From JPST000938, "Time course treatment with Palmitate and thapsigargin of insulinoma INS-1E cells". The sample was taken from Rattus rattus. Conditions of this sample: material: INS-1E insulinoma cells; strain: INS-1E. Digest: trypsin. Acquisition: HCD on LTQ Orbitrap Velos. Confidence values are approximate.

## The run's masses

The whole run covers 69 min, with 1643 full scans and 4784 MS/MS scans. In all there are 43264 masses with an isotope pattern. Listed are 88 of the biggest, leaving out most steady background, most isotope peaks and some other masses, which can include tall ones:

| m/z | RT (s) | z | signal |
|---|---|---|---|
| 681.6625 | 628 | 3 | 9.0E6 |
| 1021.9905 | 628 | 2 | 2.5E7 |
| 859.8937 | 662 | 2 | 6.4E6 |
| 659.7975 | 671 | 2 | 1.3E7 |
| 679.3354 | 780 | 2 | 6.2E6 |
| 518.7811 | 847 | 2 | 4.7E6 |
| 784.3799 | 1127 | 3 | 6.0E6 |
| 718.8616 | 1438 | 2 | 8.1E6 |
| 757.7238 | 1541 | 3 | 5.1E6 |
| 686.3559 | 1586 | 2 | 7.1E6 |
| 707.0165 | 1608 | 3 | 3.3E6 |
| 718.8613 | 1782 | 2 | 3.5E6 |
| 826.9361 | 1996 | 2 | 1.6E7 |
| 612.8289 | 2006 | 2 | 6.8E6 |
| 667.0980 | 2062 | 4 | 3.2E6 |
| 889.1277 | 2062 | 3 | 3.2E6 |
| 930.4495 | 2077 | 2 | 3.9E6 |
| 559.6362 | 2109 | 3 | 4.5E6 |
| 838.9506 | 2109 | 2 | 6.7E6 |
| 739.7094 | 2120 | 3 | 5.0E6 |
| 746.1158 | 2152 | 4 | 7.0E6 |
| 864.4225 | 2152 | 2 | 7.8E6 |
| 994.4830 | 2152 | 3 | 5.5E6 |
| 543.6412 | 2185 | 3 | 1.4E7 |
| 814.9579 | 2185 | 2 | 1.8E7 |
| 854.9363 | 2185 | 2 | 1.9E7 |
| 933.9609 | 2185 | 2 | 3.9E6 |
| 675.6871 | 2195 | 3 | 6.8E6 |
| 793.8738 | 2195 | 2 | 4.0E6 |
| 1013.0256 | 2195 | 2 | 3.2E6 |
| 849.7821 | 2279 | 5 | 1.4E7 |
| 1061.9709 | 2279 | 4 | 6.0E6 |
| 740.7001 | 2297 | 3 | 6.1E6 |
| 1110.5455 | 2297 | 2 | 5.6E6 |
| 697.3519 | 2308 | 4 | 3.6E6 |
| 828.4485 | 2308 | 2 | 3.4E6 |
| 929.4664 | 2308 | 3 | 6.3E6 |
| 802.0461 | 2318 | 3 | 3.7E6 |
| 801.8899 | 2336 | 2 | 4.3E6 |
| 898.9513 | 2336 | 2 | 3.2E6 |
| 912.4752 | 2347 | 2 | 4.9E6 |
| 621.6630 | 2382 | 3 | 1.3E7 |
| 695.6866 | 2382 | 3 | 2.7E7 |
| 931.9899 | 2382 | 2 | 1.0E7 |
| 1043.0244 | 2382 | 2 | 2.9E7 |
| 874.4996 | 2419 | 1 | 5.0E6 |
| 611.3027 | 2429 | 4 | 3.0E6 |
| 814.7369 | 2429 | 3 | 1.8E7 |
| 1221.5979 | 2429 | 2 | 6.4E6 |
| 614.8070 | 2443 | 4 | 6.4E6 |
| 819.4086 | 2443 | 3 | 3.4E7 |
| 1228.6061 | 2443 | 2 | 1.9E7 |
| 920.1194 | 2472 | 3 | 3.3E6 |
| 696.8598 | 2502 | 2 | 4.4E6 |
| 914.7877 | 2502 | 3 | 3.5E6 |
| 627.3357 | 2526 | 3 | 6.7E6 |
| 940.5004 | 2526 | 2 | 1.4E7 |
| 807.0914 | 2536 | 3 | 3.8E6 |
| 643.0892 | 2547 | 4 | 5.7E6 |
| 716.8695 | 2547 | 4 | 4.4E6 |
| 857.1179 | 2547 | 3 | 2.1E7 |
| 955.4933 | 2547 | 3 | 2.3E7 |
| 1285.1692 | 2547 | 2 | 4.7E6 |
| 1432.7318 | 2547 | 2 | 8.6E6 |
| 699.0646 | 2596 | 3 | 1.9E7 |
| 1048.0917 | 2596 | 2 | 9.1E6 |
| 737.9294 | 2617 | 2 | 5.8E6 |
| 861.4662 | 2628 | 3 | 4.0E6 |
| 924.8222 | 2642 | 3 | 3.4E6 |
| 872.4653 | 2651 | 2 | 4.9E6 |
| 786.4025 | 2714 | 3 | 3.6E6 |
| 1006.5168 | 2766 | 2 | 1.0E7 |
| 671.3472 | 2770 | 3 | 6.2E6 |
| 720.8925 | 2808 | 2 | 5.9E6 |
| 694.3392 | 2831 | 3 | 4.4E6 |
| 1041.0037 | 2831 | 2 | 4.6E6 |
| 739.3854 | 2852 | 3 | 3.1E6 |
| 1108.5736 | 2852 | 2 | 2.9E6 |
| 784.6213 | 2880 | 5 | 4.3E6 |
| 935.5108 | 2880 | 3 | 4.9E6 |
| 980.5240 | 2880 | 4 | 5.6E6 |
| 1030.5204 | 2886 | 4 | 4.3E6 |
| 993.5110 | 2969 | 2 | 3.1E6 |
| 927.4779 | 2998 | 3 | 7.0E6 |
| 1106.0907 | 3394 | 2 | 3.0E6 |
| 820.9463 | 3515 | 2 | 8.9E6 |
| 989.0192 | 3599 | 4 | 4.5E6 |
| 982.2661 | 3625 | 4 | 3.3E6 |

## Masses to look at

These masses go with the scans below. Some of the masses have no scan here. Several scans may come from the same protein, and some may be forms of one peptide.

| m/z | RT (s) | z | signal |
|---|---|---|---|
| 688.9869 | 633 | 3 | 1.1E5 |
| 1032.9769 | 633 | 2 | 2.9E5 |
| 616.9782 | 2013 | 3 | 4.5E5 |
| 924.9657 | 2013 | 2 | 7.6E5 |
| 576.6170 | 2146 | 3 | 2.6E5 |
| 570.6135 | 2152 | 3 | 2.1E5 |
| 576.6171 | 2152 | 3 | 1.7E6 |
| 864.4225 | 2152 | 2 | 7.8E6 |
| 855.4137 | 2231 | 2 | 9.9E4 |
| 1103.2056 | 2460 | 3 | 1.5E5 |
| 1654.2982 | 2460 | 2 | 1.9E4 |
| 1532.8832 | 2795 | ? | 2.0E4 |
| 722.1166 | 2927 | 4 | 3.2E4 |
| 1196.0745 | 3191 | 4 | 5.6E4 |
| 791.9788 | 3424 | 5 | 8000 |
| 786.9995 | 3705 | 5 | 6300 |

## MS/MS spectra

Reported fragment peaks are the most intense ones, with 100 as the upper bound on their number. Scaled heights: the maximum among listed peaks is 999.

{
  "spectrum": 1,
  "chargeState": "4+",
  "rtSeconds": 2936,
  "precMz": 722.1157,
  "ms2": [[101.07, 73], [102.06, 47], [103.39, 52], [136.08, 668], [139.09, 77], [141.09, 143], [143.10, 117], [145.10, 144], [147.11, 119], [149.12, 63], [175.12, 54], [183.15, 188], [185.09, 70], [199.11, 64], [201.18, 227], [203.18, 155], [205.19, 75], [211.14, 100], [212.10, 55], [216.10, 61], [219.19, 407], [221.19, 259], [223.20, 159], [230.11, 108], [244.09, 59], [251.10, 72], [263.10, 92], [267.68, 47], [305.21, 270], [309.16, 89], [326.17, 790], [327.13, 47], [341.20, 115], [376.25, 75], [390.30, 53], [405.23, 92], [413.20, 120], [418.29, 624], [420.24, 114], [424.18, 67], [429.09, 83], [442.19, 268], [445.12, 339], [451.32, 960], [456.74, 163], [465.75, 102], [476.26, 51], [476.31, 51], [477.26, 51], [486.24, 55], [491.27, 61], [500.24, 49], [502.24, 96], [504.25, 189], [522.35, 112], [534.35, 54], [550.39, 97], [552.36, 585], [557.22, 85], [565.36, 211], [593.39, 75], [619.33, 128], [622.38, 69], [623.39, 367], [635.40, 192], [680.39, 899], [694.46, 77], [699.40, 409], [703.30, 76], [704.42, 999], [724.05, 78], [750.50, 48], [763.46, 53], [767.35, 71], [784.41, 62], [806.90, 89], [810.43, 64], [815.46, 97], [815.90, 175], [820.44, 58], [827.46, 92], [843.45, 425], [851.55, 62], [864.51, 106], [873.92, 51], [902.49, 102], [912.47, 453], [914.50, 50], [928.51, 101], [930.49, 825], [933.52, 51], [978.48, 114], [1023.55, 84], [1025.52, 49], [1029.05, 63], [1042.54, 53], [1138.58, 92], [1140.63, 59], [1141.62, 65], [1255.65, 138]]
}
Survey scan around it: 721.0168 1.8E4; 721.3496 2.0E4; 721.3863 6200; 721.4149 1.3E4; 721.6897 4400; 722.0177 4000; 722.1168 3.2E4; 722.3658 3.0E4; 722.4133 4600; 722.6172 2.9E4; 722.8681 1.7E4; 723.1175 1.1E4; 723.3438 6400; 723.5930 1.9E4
Peptide candidates:
#1 (itraq8)-IFDYSPLDPTQDFNTQM(ox)TK(itraq8), probability 99%
Fragment annotation: Imm-Q (101.07); Imm-Y (136.08); internal PL-CO (183.15); internal SP (185.09); internal PT (199.11); internal PL (211.14); internal TQ-H2O (212.10); internal NT (216.10); internal TQ (230.11); internal QD (244.09); internal YS (251.10); internal FD (263.10); y2-H2O²⁺ (267.68); cleaved tag (305.21); internal PLD (326.17); y3-H2O²⁺ (341.20); a1 (390.30); y4-H2O²⁺ (405.23); internal SPLD (413.20); b1 (418.29); internal DPTQ (442.19); y1 (451.32); y2-H2O (534.35); y2 (552.36); b2 (565.36); y3-CH4SO (635.40); b3 (680.39); y3 (699.40); internal PTQDFN (703.30); y4-CH4SO (763.46); y11-H2O²⁺ (806.90); y4-NH3 (810.43); a4 (815.46); y11²⁺ (815.90); y4 (827.46); b4 (843.45); y5-CH4SO (864.51); a5 (902.49); b5-H2O (912.47); y5 (928.51); b5 (930.49); y14²⁺ (978.48); y6-NH3 (1025.52); y6 (1042.54); b7 (1140.63); b7 isotope (1141.62); b8 (1255.65)

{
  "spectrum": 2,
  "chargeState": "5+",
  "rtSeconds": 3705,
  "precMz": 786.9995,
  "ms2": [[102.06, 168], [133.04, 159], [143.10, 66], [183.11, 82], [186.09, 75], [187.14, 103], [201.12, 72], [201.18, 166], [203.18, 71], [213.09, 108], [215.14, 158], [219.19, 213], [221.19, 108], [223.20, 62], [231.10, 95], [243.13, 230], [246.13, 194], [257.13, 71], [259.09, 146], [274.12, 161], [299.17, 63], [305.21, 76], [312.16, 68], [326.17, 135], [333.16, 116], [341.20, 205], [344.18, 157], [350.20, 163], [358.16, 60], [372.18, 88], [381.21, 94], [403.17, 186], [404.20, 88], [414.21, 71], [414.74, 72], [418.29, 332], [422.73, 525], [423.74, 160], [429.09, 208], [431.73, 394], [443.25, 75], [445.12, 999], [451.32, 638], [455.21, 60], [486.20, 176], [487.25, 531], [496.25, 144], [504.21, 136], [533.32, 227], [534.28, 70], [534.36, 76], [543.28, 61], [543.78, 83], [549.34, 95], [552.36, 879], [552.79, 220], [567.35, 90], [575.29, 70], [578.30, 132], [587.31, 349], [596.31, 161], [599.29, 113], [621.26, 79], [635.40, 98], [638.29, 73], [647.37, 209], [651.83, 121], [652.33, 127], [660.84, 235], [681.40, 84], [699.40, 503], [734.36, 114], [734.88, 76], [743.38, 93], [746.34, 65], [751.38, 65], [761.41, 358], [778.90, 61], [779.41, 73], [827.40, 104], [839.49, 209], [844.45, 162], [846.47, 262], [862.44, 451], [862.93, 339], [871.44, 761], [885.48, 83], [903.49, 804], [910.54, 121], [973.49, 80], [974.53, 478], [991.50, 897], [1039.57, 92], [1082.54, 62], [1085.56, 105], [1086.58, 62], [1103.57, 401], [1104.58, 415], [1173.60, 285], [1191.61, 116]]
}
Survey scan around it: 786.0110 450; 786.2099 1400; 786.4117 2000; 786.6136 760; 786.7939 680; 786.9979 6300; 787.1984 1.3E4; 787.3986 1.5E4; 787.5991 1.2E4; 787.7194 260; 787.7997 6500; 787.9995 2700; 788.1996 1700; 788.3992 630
Peptide candidates:
#1 (itraq8)-LDNNTELSFFANALEEVC(cam)IETIEAGFM(ox)TK(itraq8), probability 99%
Fragment annotation: Imm-E (102.06); Imm-C(cam) (133.04); internal LS-H2O (183.11); internal AN (186.09); internal TI-CO (187.14); internal LS (201.12); internal TE-H2O (213.09); internal TI (215.14); internal TE (231.10); internal EL (243.13); internal C(cam)I-CO (246.13); internal ANA (257.13); internal EE (259.09); internal C(cam)I (274.12); internal NAL (299.17); cleaved tag (305.21); internal TEL-H2O (326.17); internal FAN (333.16); y3-H2O²⁺ (341.20); internal TEL (344.18); y3²⁺ (350.20); internal EEV (358.16); internal LEE (372.18); internal C(cam)IE (403.17); internal FANA (404.20); b1 (418.29); y4²⁺ (423.74); y1 (451.32); internal C(cam)IET (504.21); b2 (533.32); y2-H2O (534.36); y7-H2O²⁺ (543.28); y7-H2O²⁺ isotope (543.78); y2 (552.36); y3-CH4SO (635.40); b3 (647.37); y3-H2O (681.40); y3 (699.40); b4 (761.41); y5-CH4SO (839.49); b5-H2O (844.45); y4 (846.47); b5 (862.44); y5-H2O (885.48); y5 (903.49); y6-CH4SO (910.54); b6-H2O (973.49); y6 (974.53); b6 (991.50); y7-CH4SO (1039.57); y7-H2O (1085.56); b7-H2O (1086.58); y7 (1103.57); b7 (1104.58); b8-H2O (1173.60); b8 (1191.61)

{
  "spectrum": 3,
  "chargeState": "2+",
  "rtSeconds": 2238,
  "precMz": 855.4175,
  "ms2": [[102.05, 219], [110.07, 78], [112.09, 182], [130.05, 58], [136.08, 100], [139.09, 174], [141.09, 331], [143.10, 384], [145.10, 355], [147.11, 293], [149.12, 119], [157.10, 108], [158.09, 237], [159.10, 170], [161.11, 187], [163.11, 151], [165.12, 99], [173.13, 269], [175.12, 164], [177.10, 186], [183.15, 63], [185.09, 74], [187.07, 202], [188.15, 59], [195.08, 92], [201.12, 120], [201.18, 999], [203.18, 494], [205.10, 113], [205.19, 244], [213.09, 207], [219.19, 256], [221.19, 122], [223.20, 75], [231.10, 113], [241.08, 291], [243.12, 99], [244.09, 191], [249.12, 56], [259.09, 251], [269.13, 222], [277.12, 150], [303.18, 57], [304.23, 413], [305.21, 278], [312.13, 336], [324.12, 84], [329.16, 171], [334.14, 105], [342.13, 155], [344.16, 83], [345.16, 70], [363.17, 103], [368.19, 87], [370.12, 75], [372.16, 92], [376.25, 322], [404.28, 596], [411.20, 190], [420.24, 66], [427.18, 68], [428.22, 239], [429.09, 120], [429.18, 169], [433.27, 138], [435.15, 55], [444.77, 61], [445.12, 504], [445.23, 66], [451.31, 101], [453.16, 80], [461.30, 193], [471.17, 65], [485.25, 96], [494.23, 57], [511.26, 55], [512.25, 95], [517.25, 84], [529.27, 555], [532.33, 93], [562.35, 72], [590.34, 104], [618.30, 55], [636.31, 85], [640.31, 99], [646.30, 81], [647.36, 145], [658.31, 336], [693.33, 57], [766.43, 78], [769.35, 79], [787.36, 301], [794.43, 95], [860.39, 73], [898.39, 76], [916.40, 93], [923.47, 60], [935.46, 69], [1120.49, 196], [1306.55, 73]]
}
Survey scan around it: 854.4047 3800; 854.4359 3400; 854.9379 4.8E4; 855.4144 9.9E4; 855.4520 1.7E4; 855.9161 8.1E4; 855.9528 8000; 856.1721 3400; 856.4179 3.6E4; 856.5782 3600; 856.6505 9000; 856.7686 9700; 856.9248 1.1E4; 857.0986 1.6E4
Peptide candidates:
#1 (itraq8)-VGEGFEEETVD(-h2o)GR, probability 85%
#2 other, probability 15%
Fragment annotation: Imm-E (102.05); Imm-R-NH3 (112.09); y1-NH3 (158.09); y1 (175.12); internal GEG (244.09); cleaved tag (305.21); y3-NH3 (312.13); y3 (329.16); internal EGF (334.14); b1 (404.28); y4-NH3 (411.20); internal ETVD(-h2o) (427.18); y4 (428.22); b2 (461.30); y5-H2O (511.26); y5-NH3 (512.25); y5 (529.27); a3 (562.35); b3 (590.34); y6-H2O (640.31); b4 (647.36); y6 (658.31); a5 (766.43); y7-H2O (769.35); y7 (787.36); b5 (794.43); y8-H2O (898.39); y8 (916.40); b6 (923.47); y10 (1120.49); y12 (1306.55)

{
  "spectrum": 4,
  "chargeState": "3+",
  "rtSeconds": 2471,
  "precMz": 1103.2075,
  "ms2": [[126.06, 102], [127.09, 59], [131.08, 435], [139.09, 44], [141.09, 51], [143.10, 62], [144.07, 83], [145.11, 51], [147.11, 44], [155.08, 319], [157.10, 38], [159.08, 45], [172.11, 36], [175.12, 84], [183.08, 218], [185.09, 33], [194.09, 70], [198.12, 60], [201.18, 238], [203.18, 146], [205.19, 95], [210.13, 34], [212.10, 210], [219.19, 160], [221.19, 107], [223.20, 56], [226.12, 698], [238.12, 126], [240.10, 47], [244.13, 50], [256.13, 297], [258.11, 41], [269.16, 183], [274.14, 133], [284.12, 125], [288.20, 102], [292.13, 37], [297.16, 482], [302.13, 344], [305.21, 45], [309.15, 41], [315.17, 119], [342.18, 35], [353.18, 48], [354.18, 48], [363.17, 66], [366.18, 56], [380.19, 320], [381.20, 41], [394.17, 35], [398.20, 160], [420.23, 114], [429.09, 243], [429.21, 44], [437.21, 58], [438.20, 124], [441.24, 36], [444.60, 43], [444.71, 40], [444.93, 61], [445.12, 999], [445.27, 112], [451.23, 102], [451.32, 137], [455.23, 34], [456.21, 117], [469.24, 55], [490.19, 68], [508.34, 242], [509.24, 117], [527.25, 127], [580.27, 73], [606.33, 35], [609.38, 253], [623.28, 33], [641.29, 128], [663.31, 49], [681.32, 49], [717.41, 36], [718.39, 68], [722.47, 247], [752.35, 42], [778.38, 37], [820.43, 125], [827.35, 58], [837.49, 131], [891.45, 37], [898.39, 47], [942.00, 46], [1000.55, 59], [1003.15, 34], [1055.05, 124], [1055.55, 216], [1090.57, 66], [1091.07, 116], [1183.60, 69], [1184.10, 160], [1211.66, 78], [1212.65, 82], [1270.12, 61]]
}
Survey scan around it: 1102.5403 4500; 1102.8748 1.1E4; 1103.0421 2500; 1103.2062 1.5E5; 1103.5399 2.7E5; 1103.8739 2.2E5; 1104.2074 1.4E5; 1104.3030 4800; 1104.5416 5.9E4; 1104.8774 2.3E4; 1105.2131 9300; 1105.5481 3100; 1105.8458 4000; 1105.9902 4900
Peptide candidates:
#1 (ac)-TGTPGAATAGDGEAPERSPPFSPNYDLTGK(itraq8), probability 99%
Fragment annotation: b1 (144.07); b2-H2O (183.08); internal PGA (226.12); internal GTP-H2O (238.12); internal GEA-H2O (240.10); internal AAT (244.13); internal GTP (256.13); internal GEA (258.11); a3 (274.14); b3-H2O (284.12); internal PGAA (297.16); b3 (302.13); cleaved tag (305.21); internal AATA (315.17); internal PPF (342.18); internal PGAAT (398.20); internal SPPF (429.21); b5-H2O (438.20); y1 (451.32); b5 (456.21); internal PGAATA (469.24); internal PNYD (490.19); y2 (508.34); b6-H2O (509.24); b6 (527.25); b7-H2O (580.27); y8²⁺ (606.33); y3 (609.38); b8-H2O (681.32); y4 (722.47); b9-H2O (752.35); y12²⁺ (820.43); y5 (837.49); y14²⁺ (942.00); y6 (1000.55); y16²⁺ (1055.05); y16²⁺ isotope (1055.55); y17²⁺ (1090.57); y17²⁺ isotope (1091.07); y19²⁺ (1183.60); y19²⁺ isotope (1184.10); y8 (1211.66); y8 isotope (1212.65)

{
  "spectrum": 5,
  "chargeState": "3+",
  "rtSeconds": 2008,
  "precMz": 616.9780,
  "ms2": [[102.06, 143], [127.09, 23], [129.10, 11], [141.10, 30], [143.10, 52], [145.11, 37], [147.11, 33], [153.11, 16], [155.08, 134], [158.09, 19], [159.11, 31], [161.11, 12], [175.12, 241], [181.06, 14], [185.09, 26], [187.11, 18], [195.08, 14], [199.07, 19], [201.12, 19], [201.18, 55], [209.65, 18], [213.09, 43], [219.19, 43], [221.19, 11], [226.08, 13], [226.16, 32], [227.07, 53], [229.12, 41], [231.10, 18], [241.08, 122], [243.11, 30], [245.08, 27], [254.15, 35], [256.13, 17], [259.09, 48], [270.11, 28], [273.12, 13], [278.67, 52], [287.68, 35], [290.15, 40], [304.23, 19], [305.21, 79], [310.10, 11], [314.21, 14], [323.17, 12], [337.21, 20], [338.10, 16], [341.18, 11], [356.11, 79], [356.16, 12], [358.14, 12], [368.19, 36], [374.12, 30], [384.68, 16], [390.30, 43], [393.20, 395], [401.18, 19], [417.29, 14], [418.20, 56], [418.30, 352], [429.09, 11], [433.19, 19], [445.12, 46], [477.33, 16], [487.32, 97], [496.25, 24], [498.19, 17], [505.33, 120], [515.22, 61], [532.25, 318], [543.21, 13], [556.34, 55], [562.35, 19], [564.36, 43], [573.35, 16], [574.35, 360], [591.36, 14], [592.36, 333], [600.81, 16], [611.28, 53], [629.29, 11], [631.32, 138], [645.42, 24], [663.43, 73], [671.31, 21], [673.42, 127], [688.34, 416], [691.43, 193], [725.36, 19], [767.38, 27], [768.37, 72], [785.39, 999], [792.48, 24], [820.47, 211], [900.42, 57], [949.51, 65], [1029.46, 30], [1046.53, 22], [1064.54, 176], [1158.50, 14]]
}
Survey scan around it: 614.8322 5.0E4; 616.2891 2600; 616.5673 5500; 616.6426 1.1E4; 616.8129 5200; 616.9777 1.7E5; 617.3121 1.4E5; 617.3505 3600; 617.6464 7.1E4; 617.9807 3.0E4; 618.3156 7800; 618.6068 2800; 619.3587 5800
Peptide candidates:
#1 (itraq8)-LSSVEEDPGVNQDR, probability 99%
Fragment annotation: Imm-E (102.06); internal PG-CO (127.09); internal PG (155.08); y1-NH3 (158.09); internal SV-CO (159.11); y1 (175.12); internal DP-CO (185.09); internal SV (187.11); internal VE-CO (201.12); internal DP (213.09); internal ED-H2O (227.07); internal VE (229.12); internal EE-CO (231.10); internal EE-H2O (241.08); internal NQ (243.11); internal ED (245.08); internal PGV (254.15); internal EE (259.09); internal DPG (270.11); y2-NH3 (273.12); y2 (290.15); cleaved tag (305.21); internal EED-H2O (356.11); internal NQD (358.14); internal PGVN (368.19); internal EED (374.12); y7-NH3²⁺ (384.68); a1 (390.30); y7²⁺ (393.20); y3-NH3 (401.18); y3 (418.20); b1 (418.30); a2 (477.33); b2-H2O (487.32); internal PGVNQ (496.25); b2 (505.33); y4 (532.25); a3 (564.36); b3-H2O (574.35); b3 (592.36); internal PGVNQD (611.28); y11²⁺ (629.29); y5 (631.32); a4 (663.43); y6-NH3 (671.31); b4-H2O (673.42); y6 (688.34); b4 (691.43); y7-H2O (767.38); y7-NH3 (768.37); y7 (785.39); a5 (792.48); b5 (820.47); y8 (900.42); b6 (949.51); y9 (1029.46); b7-H2O (1046.53); b7 (1064.54); y10 (1158.50)

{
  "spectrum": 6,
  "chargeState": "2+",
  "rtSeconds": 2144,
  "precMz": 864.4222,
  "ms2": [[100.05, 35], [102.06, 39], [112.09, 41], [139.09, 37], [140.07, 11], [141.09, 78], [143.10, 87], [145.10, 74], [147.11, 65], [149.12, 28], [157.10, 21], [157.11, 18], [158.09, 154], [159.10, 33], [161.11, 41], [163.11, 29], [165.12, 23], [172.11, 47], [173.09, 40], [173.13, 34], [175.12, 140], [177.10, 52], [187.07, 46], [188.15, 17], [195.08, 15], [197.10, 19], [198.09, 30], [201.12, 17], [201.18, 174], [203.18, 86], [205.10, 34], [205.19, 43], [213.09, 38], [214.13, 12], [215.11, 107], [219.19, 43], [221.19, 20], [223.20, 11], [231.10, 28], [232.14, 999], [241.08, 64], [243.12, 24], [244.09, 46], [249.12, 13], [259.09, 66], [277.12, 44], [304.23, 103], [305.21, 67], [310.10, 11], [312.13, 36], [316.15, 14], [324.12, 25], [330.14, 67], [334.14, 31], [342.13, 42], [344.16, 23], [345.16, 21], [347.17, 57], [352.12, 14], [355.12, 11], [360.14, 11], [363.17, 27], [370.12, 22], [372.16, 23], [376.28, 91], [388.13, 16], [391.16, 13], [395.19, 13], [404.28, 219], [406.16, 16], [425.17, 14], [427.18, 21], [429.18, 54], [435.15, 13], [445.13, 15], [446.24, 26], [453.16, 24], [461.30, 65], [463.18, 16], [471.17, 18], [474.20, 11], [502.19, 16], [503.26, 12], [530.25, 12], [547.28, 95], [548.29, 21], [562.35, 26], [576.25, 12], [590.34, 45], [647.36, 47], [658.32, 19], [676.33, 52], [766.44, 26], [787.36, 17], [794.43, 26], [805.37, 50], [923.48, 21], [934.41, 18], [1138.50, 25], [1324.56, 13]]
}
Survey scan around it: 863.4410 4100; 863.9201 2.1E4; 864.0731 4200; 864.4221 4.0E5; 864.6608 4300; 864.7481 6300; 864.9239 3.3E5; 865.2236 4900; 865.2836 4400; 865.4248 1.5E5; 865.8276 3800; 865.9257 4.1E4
Against scan 3, this peptide measures about 18.01 Da heavier. Recurring here: that scan's b1, b2, b3, b4, b5, b6 and y1. Shifted by that mass: that scan's y3 to 347.17, y4 to 446.24, y5 to 547.28, y6 to 676.33, y7 to 805.37.
Peptide candidates:
#1 (itraq8)-VGEGFEEETVDGR, probability 99%
Fragment annotation: Imm-E (102.06); Imm-R-NH3 (112.09); y1-H2O (157.11); y1-NH3 (158.09); internal TV-CO (173.13); y1 (175.12); internal GF-CO (177.10); internal GE (187.07); internal TV (201.12); internal GF (205.10); internal ET-H2O (213.09); y2-H2O (214.13); y2-NH3 (215.11); internal ET (231.10); y2 (232.14); internal EE-H2O (241.08); internal GEG (244.09); internal FE-CO (249.12); internal EE (259.09); internal FE (277.12); cleaved tag (305.21); internal TVD (316.15); y3-NH3 (330.14); internal EGF (334.14); internal EET-H2O (342.13); y3 (347.17); internal EET (360.14); internal EEE-H2O (370.12); a1 (376.28); internal EEE (388.13); internal GEGF (391.16); b1 (404.28); internal FEE (406.16); y4 (446.24); b2 (461.30); internal EGFE (463.18); y5 (547.28); y5 isotope (548.29); a3 (562.35); b3 (590.34); b4 (647.36); y6-H2O (658.32); y6 (676.33); a5 (766.44); y7-H2O (787.36); b5 (794.43); y7 (805.37); b6 (923.48); y8 (934.41); y10 (1138.50); y12 (1324.56)

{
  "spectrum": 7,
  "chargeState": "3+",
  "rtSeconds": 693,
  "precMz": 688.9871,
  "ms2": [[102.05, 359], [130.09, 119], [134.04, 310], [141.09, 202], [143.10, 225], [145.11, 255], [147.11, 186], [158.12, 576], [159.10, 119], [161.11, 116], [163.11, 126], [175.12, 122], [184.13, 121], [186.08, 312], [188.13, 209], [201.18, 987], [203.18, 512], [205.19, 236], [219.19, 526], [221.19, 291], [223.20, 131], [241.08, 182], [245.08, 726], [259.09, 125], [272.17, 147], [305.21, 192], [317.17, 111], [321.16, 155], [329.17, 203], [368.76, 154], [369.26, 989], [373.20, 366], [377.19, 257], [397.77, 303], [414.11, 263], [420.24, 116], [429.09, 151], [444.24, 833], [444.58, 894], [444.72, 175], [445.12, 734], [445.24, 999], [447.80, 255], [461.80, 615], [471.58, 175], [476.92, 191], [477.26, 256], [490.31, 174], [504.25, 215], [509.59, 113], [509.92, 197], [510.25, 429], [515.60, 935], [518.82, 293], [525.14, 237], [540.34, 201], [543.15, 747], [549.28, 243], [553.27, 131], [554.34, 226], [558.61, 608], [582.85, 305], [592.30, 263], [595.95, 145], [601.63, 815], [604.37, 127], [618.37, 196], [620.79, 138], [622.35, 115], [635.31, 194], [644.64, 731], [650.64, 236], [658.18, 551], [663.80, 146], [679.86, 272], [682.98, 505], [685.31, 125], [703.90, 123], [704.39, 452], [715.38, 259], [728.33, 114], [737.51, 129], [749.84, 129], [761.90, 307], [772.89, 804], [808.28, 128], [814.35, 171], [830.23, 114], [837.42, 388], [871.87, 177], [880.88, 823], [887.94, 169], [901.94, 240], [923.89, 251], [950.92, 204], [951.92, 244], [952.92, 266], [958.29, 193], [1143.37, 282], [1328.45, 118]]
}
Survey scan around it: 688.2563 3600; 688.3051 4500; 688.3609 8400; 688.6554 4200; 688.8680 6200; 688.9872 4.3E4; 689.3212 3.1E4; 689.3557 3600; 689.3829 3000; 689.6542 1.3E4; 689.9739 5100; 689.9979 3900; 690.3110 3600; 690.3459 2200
Peptide candidates:
#1 (itraq8)-K(itraq8)GQGGAGAGDDEEED and a sodium ion in place of a proton (+21.982 Da), position not fixed by the fragments, probability 90%
Fragment annotation: Imm-E (102.05); y1 (134.04); y2-H2O (245.08); cleaved tag (305.21); b1²⁺ (369.26); b2²⁺ (397.77); y3 (414.11); b3²⁺ (461.80); b4²⁺ (490.31); b5²⁺ (518.82); y4-H2O (525.14); y4 (543.15); b6²⁺ (554.34); b7²⁺ (582.85); b8²⁺ (618.37); y5 (658.18); p-H2O³⁺ (682.98); b10²⁺ (704.39); b1 (737.51); b11²⁺ (761.90); y7 (830.23); b13²⁺ (901.94); y9 (958.29); y12 (1143.37); y14 (1328.45)

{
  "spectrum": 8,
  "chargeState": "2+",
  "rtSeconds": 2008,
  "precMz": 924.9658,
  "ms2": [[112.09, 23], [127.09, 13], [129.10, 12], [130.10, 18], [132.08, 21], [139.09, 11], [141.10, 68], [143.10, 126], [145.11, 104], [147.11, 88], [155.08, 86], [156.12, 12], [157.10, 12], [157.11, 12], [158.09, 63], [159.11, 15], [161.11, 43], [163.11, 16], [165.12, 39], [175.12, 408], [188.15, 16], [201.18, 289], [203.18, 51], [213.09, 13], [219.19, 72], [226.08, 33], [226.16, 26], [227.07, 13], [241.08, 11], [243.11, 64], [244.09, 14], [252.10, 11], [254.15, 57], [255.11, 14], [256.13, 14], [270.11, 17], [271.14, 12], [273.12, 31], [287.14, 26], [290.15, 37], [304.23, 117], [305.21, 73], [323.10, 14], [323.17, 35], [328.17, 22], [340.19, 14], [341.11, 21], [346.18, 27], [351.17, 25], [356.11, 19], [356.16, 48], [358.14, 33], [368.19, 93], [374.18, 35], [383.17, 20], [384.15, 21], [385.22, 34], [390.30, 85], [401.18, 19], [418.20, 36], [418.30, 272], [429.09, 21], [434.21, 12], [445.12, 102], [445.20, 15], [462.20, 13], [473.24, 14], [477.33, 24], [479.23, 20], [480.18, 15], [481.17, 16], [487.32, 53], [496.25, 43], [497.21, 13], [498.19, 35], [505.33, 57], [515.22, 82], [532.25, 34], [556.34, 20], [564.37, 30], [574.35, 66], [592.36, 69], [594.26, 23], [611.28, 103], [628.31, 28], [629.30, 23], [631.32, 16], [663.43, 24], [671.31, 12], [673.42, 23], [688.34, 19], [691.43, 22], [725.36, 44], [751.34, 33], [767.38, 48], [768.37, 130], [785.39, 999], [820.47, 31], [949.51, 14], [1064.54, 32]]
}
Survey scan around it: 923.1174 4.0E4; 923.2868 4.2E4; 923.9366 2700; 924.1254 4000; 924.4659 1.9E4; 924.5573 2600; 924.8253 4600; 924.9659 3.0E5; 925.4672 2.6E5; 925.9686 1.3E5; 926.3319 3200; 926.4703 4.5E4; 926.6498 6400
Same neutral mass as scan 5, in a different charge state and at about the same time. Recurring here: scan 5's b7, y1, y2, y3, y4, y5, y6 and y7.
Peptide candidates:
#1 (itraq8)-LSSVEEDPGVNQDR, probability 99%
Fragment annotation: Imm-R-NH3 (112.09); internal PG-CO (127.09); internal GV-CO (129.10); internal PG (155.08); internal GV (157.10); y1-H2O (157.11); y1-NH3 (158.09); y1 (175.12); internal DP (213.09); internal NQ (243.11); internal QD (244.09); internal PGV (254.15); internal DPG (270.11); internal GVN (271.14); y2-NH3 (273.12); y2 (290.15); cleaved tag (305.21); internal NQD (358.14); internal PGVN (368.19); a1 (390.30); y3-NH3 (401.18); y3 (418.20); b1 (418.30); internal SVEE (445.20); a2 (477.33); b2-H2O (487.32); internal PGVNQ (496.25); b2 (505.33); y4 (532.25); a3 (564.37); b3-H2O (574.35); b3 (592.36); internal PGVNQD (611.28); y5 (631.32); a4 (663.43); y6-NH3 (671.31); b4-H2O (673.42); y6 (688.34); b4 (691.43); y7-H2O (767.38); y7-NH3 (768.37); y7 (785.39); b5 (820.47); b6 (949.51); b7 (1064.54)

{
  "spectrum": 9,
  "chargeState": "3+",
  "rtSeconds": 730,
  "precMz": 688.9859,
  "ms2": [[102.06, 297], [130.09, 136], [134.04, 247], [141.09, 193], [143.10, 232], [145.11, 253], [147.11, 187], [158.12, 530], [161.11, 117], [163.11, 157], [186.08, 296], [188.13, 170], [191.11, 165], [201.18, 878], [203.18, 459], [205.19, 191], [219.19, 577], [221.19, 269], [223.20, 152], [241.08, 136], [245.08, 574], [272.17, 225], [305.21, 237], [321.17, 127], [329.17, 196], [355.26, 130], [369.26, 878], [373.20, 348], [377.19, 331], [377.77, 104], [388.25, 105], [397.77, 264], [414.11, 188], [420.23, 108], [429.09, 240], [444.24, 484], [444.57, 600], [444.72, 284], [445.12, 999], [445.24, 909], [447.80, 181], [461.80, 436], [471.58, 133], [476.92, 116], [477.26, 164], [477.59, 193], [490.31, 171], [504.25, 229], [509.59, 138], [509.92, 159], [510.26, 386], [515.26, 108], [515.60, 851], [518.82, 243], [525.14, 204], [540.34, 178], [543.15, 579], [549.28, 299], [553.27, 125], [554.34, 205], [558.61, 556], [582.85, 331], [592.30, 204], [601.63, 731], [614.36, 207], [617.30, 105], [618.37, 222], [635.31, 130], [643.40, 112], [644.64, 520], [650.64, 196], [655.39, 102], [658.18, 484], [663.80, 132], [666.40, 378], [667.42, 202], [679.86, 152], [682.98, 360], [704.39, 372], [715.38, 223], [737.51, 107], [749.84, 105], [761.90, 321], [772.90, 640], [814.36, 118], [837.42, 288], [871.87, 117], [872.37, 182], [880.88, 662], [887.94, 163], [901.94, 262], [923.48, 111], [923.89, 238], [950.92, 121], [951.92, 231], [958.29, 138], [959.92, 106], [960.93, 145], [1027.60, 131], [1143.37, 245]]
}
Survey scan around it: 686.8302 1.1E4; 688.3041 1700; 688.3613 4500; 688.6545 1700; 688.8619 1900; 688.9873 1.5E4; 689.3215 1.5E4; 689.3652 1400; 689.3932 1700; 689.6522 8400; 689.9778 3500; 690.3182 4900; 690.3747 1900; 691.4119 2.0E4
Same precursor as scan 7. Shared peaks include scan 7's b11²⁺, b13²⁺, y1, y3, y4, y5, y9 and y12.
Peptide candidates:
#1 (itraq8)-K(itraq8)GQGGAGAGDDEEED with a sodium ion in place of a proton (+21.982 Da) (unlocalised), probability 90%
Fragment annotation: Imm-E (102.06); y1 (134.04); y2-H2O (245.08); cleaved tag (305.21); b1²⁺ (369.26); b2²⁺ (397.77); y3 (414.11); b3²⁺ (461.80); b4²⁺ (490.31); b5²⁺ (518.82); y4-H2O (525.14); y4 (543.15); b6²⁺ (554.34); b7²⁺ (582.85); b8²⁺ (618.37); y5 (658.18); p-H2O³⁺ (682.98); b10²⁺ (704.39); b1 (737.51); b11²⁺ (761.90); b13²⁺ (901.94); y9 (958.29); y12 (1143.37)

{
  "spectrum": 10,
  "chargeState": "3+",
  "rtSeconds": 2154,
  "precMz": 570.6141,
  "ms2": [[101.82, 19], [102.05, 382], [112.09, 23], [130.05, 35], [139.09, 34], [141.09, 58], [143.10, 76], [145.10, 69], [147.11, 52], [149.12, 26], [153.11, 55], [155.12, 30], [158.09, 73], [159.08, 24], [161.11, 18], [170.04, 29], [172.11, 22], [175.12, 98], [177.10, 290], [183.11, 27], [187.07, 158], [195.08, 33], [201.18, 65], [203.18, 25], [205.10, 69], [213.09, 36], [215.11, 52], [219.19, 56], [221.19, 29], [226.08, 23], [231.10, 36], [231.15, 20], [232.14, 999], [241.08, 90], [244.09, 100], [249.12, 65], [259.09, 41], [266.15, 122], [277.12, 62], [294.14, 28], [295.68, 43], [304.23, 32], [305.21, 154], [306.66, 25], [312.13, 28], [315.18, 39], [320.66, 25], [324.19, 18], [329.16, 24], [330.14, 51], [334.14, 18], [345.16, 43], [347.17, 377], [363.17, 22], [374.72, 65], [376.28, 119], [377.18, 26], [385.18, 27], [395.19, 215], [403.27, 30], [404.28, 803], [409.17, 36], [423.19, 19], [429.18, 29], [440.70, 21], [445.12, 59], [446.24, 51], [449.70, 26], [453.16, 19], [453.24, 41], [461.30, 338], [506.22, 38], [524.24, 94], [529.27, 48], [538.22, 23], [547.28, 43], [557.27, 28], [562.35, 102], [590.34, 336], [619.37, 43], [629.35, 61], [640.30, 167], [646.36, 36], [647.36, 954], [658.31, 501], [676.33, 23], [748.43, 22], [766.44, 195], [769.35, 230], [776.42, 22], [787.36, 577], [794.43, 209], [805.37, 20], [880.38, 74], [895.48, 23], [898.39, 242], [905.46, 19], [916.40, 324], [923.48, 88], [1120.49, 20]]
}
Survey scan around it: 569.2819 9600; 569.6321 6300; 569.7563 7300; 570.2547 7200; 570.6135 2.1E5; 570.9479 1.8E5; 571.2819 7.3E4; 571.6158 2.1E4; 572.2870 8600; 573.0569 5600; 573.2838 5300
Peptide candidates: none found

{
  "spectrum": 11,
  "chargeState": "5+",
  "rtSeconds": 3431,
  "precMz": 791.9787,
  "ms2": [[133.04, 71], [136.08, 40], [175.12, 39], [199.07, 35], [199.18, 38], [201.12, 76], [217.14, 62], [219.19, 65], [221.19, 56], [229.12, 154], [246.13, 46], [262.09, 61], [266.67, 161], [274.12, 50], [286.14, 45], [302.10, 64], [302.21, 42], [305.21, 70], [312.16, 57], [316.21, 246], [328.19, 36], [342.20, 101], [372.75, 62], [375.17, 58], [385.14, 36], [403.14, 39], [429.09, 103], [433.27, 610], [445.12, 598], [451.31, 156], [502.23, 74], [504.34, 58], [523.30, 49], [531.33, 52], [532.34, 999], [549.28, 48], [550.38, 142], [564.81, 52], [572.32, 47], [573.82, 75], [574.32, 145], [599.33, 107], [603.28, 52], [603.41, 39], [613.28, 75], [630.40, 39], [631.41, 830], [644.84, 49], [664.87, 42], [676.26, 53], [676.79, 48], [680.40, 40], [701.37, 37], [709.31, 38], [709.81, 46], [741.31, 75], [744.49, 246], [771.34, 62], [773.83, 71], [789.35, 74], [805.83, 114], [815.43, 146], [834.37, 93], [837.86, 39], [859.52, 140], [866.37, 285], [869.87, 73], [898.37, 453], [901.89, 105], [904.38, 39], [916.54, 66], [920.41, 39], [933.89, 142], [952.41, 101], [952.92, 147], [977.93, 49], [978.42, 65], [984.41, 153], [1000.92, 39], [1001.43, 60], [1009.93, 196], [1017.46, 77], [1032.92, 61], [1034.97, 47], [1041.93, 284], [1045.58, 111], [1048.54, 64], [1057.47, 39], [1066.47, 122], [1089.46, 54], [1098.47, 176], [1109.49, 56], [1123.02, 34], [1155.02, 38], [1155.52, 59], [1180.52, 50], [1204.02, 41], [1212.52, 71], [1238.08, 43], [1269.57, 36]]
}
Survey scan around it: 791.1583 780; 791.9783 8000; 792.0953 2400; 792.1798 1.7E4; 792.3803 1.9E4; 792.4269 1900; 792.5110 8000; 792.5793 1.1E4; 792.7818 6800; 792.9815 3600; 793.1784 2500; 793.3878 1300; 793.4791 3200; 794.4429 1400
Peptide candidates:
#1 (itraq8)-QVVIDGETC(cam)LLDILDTAGQEEYSAMRDQYM(diox)R, probability 60%
#2 (itraq8)-QVVIDGETC(cam)LLDILDTAGQEEYSAM(diox)RDQYMR, probability 25%
#3 other, probability 15%
Positional isomers that this scan does not fully resolve.
Fragment annotation for the first candidate: Imm-C(cam) (133.04); Imm-Y (136.08); y1 (175.12); internal ID-CO (201.12); internal ID (229.12); internal C(cam)L-CO (246.13); internal TC(cam) (262.09); internal C(cam)L (274.12); internal IDG (286.14); internal DGE (302.10); cleaved tag (305.21); internal VID (328.19); internal LLD (342.20); internal TC(cam)L (375.17); internal DGET (403.14); b1 (433.27); internal C(cam)LLD (502.23); a2 (504.34); b2 (532.34); a3 (603.41); b3 (631.41); y10²⁺ (676.79); y11²⁺ (741.31); b4 (744.49); y12²⁺ (805.83); b5 (859.52); y14²⁺ (898.37); b6 (916.54); y15²⁺ (933.89); y16²⁺ (984.41); y17-H2O²⁺ (1032.92); y17²⁺ (1041.93); b7 (1045.58); y18-H2O²⁺ (1089.46); y18²⁺ (1098.47); y19²⁺ (1155.02); y19²⁺ isotope (1155.52); y20²⁺ (1212.52)

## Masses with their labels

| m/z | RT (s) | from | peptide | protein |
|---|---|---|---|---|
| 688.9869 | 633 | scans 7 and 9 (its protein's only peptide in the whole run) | (itraq8)-K(itraq8)GQGGAGAGDDEEED and a sodium ion in place of a proton (+21.982 Da), position not fixed by the fragments | Rps9 (rests on one peptide) |
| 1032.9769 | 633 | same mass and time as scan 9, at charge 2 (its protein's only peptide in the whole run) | (itraq8)-K(itraq8)GQGGAGAGDDEEED with a sodium ion in place of a proton (+21.982 Da) (unlocalised) | Rps9 (rests on one peptide) |
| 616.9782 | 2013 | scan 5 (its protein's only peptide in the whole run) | (itraq8)-LSSVEEDPGVNQDR | Hmgcr (rests on one peptide) |
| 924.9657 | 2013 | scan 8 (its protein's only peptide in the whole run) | (itraq8)-LSSVEEDPGVNQDR | Hmgcr (rests on one peptide) |
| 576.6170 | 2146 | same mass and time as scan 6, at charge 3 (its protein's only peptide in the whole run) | (itraq8)-VGEGFEEETVDGR | Crabp1 (rests on one peptide) |
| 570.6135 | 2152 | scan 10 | unknown | - |
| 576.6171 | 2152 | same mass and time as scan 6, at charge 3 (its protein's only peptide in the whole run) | (itraq8)-VGEGFEEETVDGR | Crabp1 (rests on one peptide) |
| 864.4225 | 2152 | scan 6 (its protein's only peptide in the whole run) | (itraq8)-VGEGFEEETVDGR | Crabp1 (rests on one peptide) |
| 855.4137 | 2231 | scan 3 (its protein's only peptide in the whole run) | (itraq8)-VGEGFEEETVD(-h2o)GR | Crabp1 (rests on one peptide) |
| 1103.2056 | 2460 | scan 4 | (ac)-TGTPGAATAGDGEAPERSPPFSPNYDLTGK(itraq8) | Rab37 |
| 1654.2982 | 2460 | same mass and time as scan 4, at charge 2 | (ac)-TGTPGAATAGDGEAPERSPPFSPNYDLTGK(itraq8) | Rab37 |
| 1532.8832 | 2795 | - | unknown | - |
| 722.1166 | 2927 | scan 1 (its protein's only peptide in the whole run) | (itraq8)-IFDYSPLDPTQDFNTQM(ox)TK(itraq8) | Usp13 (rests on one peptide) |
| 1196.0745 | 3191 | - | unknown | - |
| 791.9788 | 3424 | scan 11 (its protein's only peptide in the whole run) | (itraq8)-QVVIDGETC(cam)LLDILDTAGQEEYSAMRDQYM(diox)R (site uncertain) | Hras (or a close relative) (rests on one peptide) |
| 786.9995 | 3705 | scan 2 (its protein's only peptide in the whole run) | (itraq8)-LDNNTELSFFANALEEVC(cam)IETIEAGFM(ox)TK(itraq8) | Idh1 (rests on one peptide) |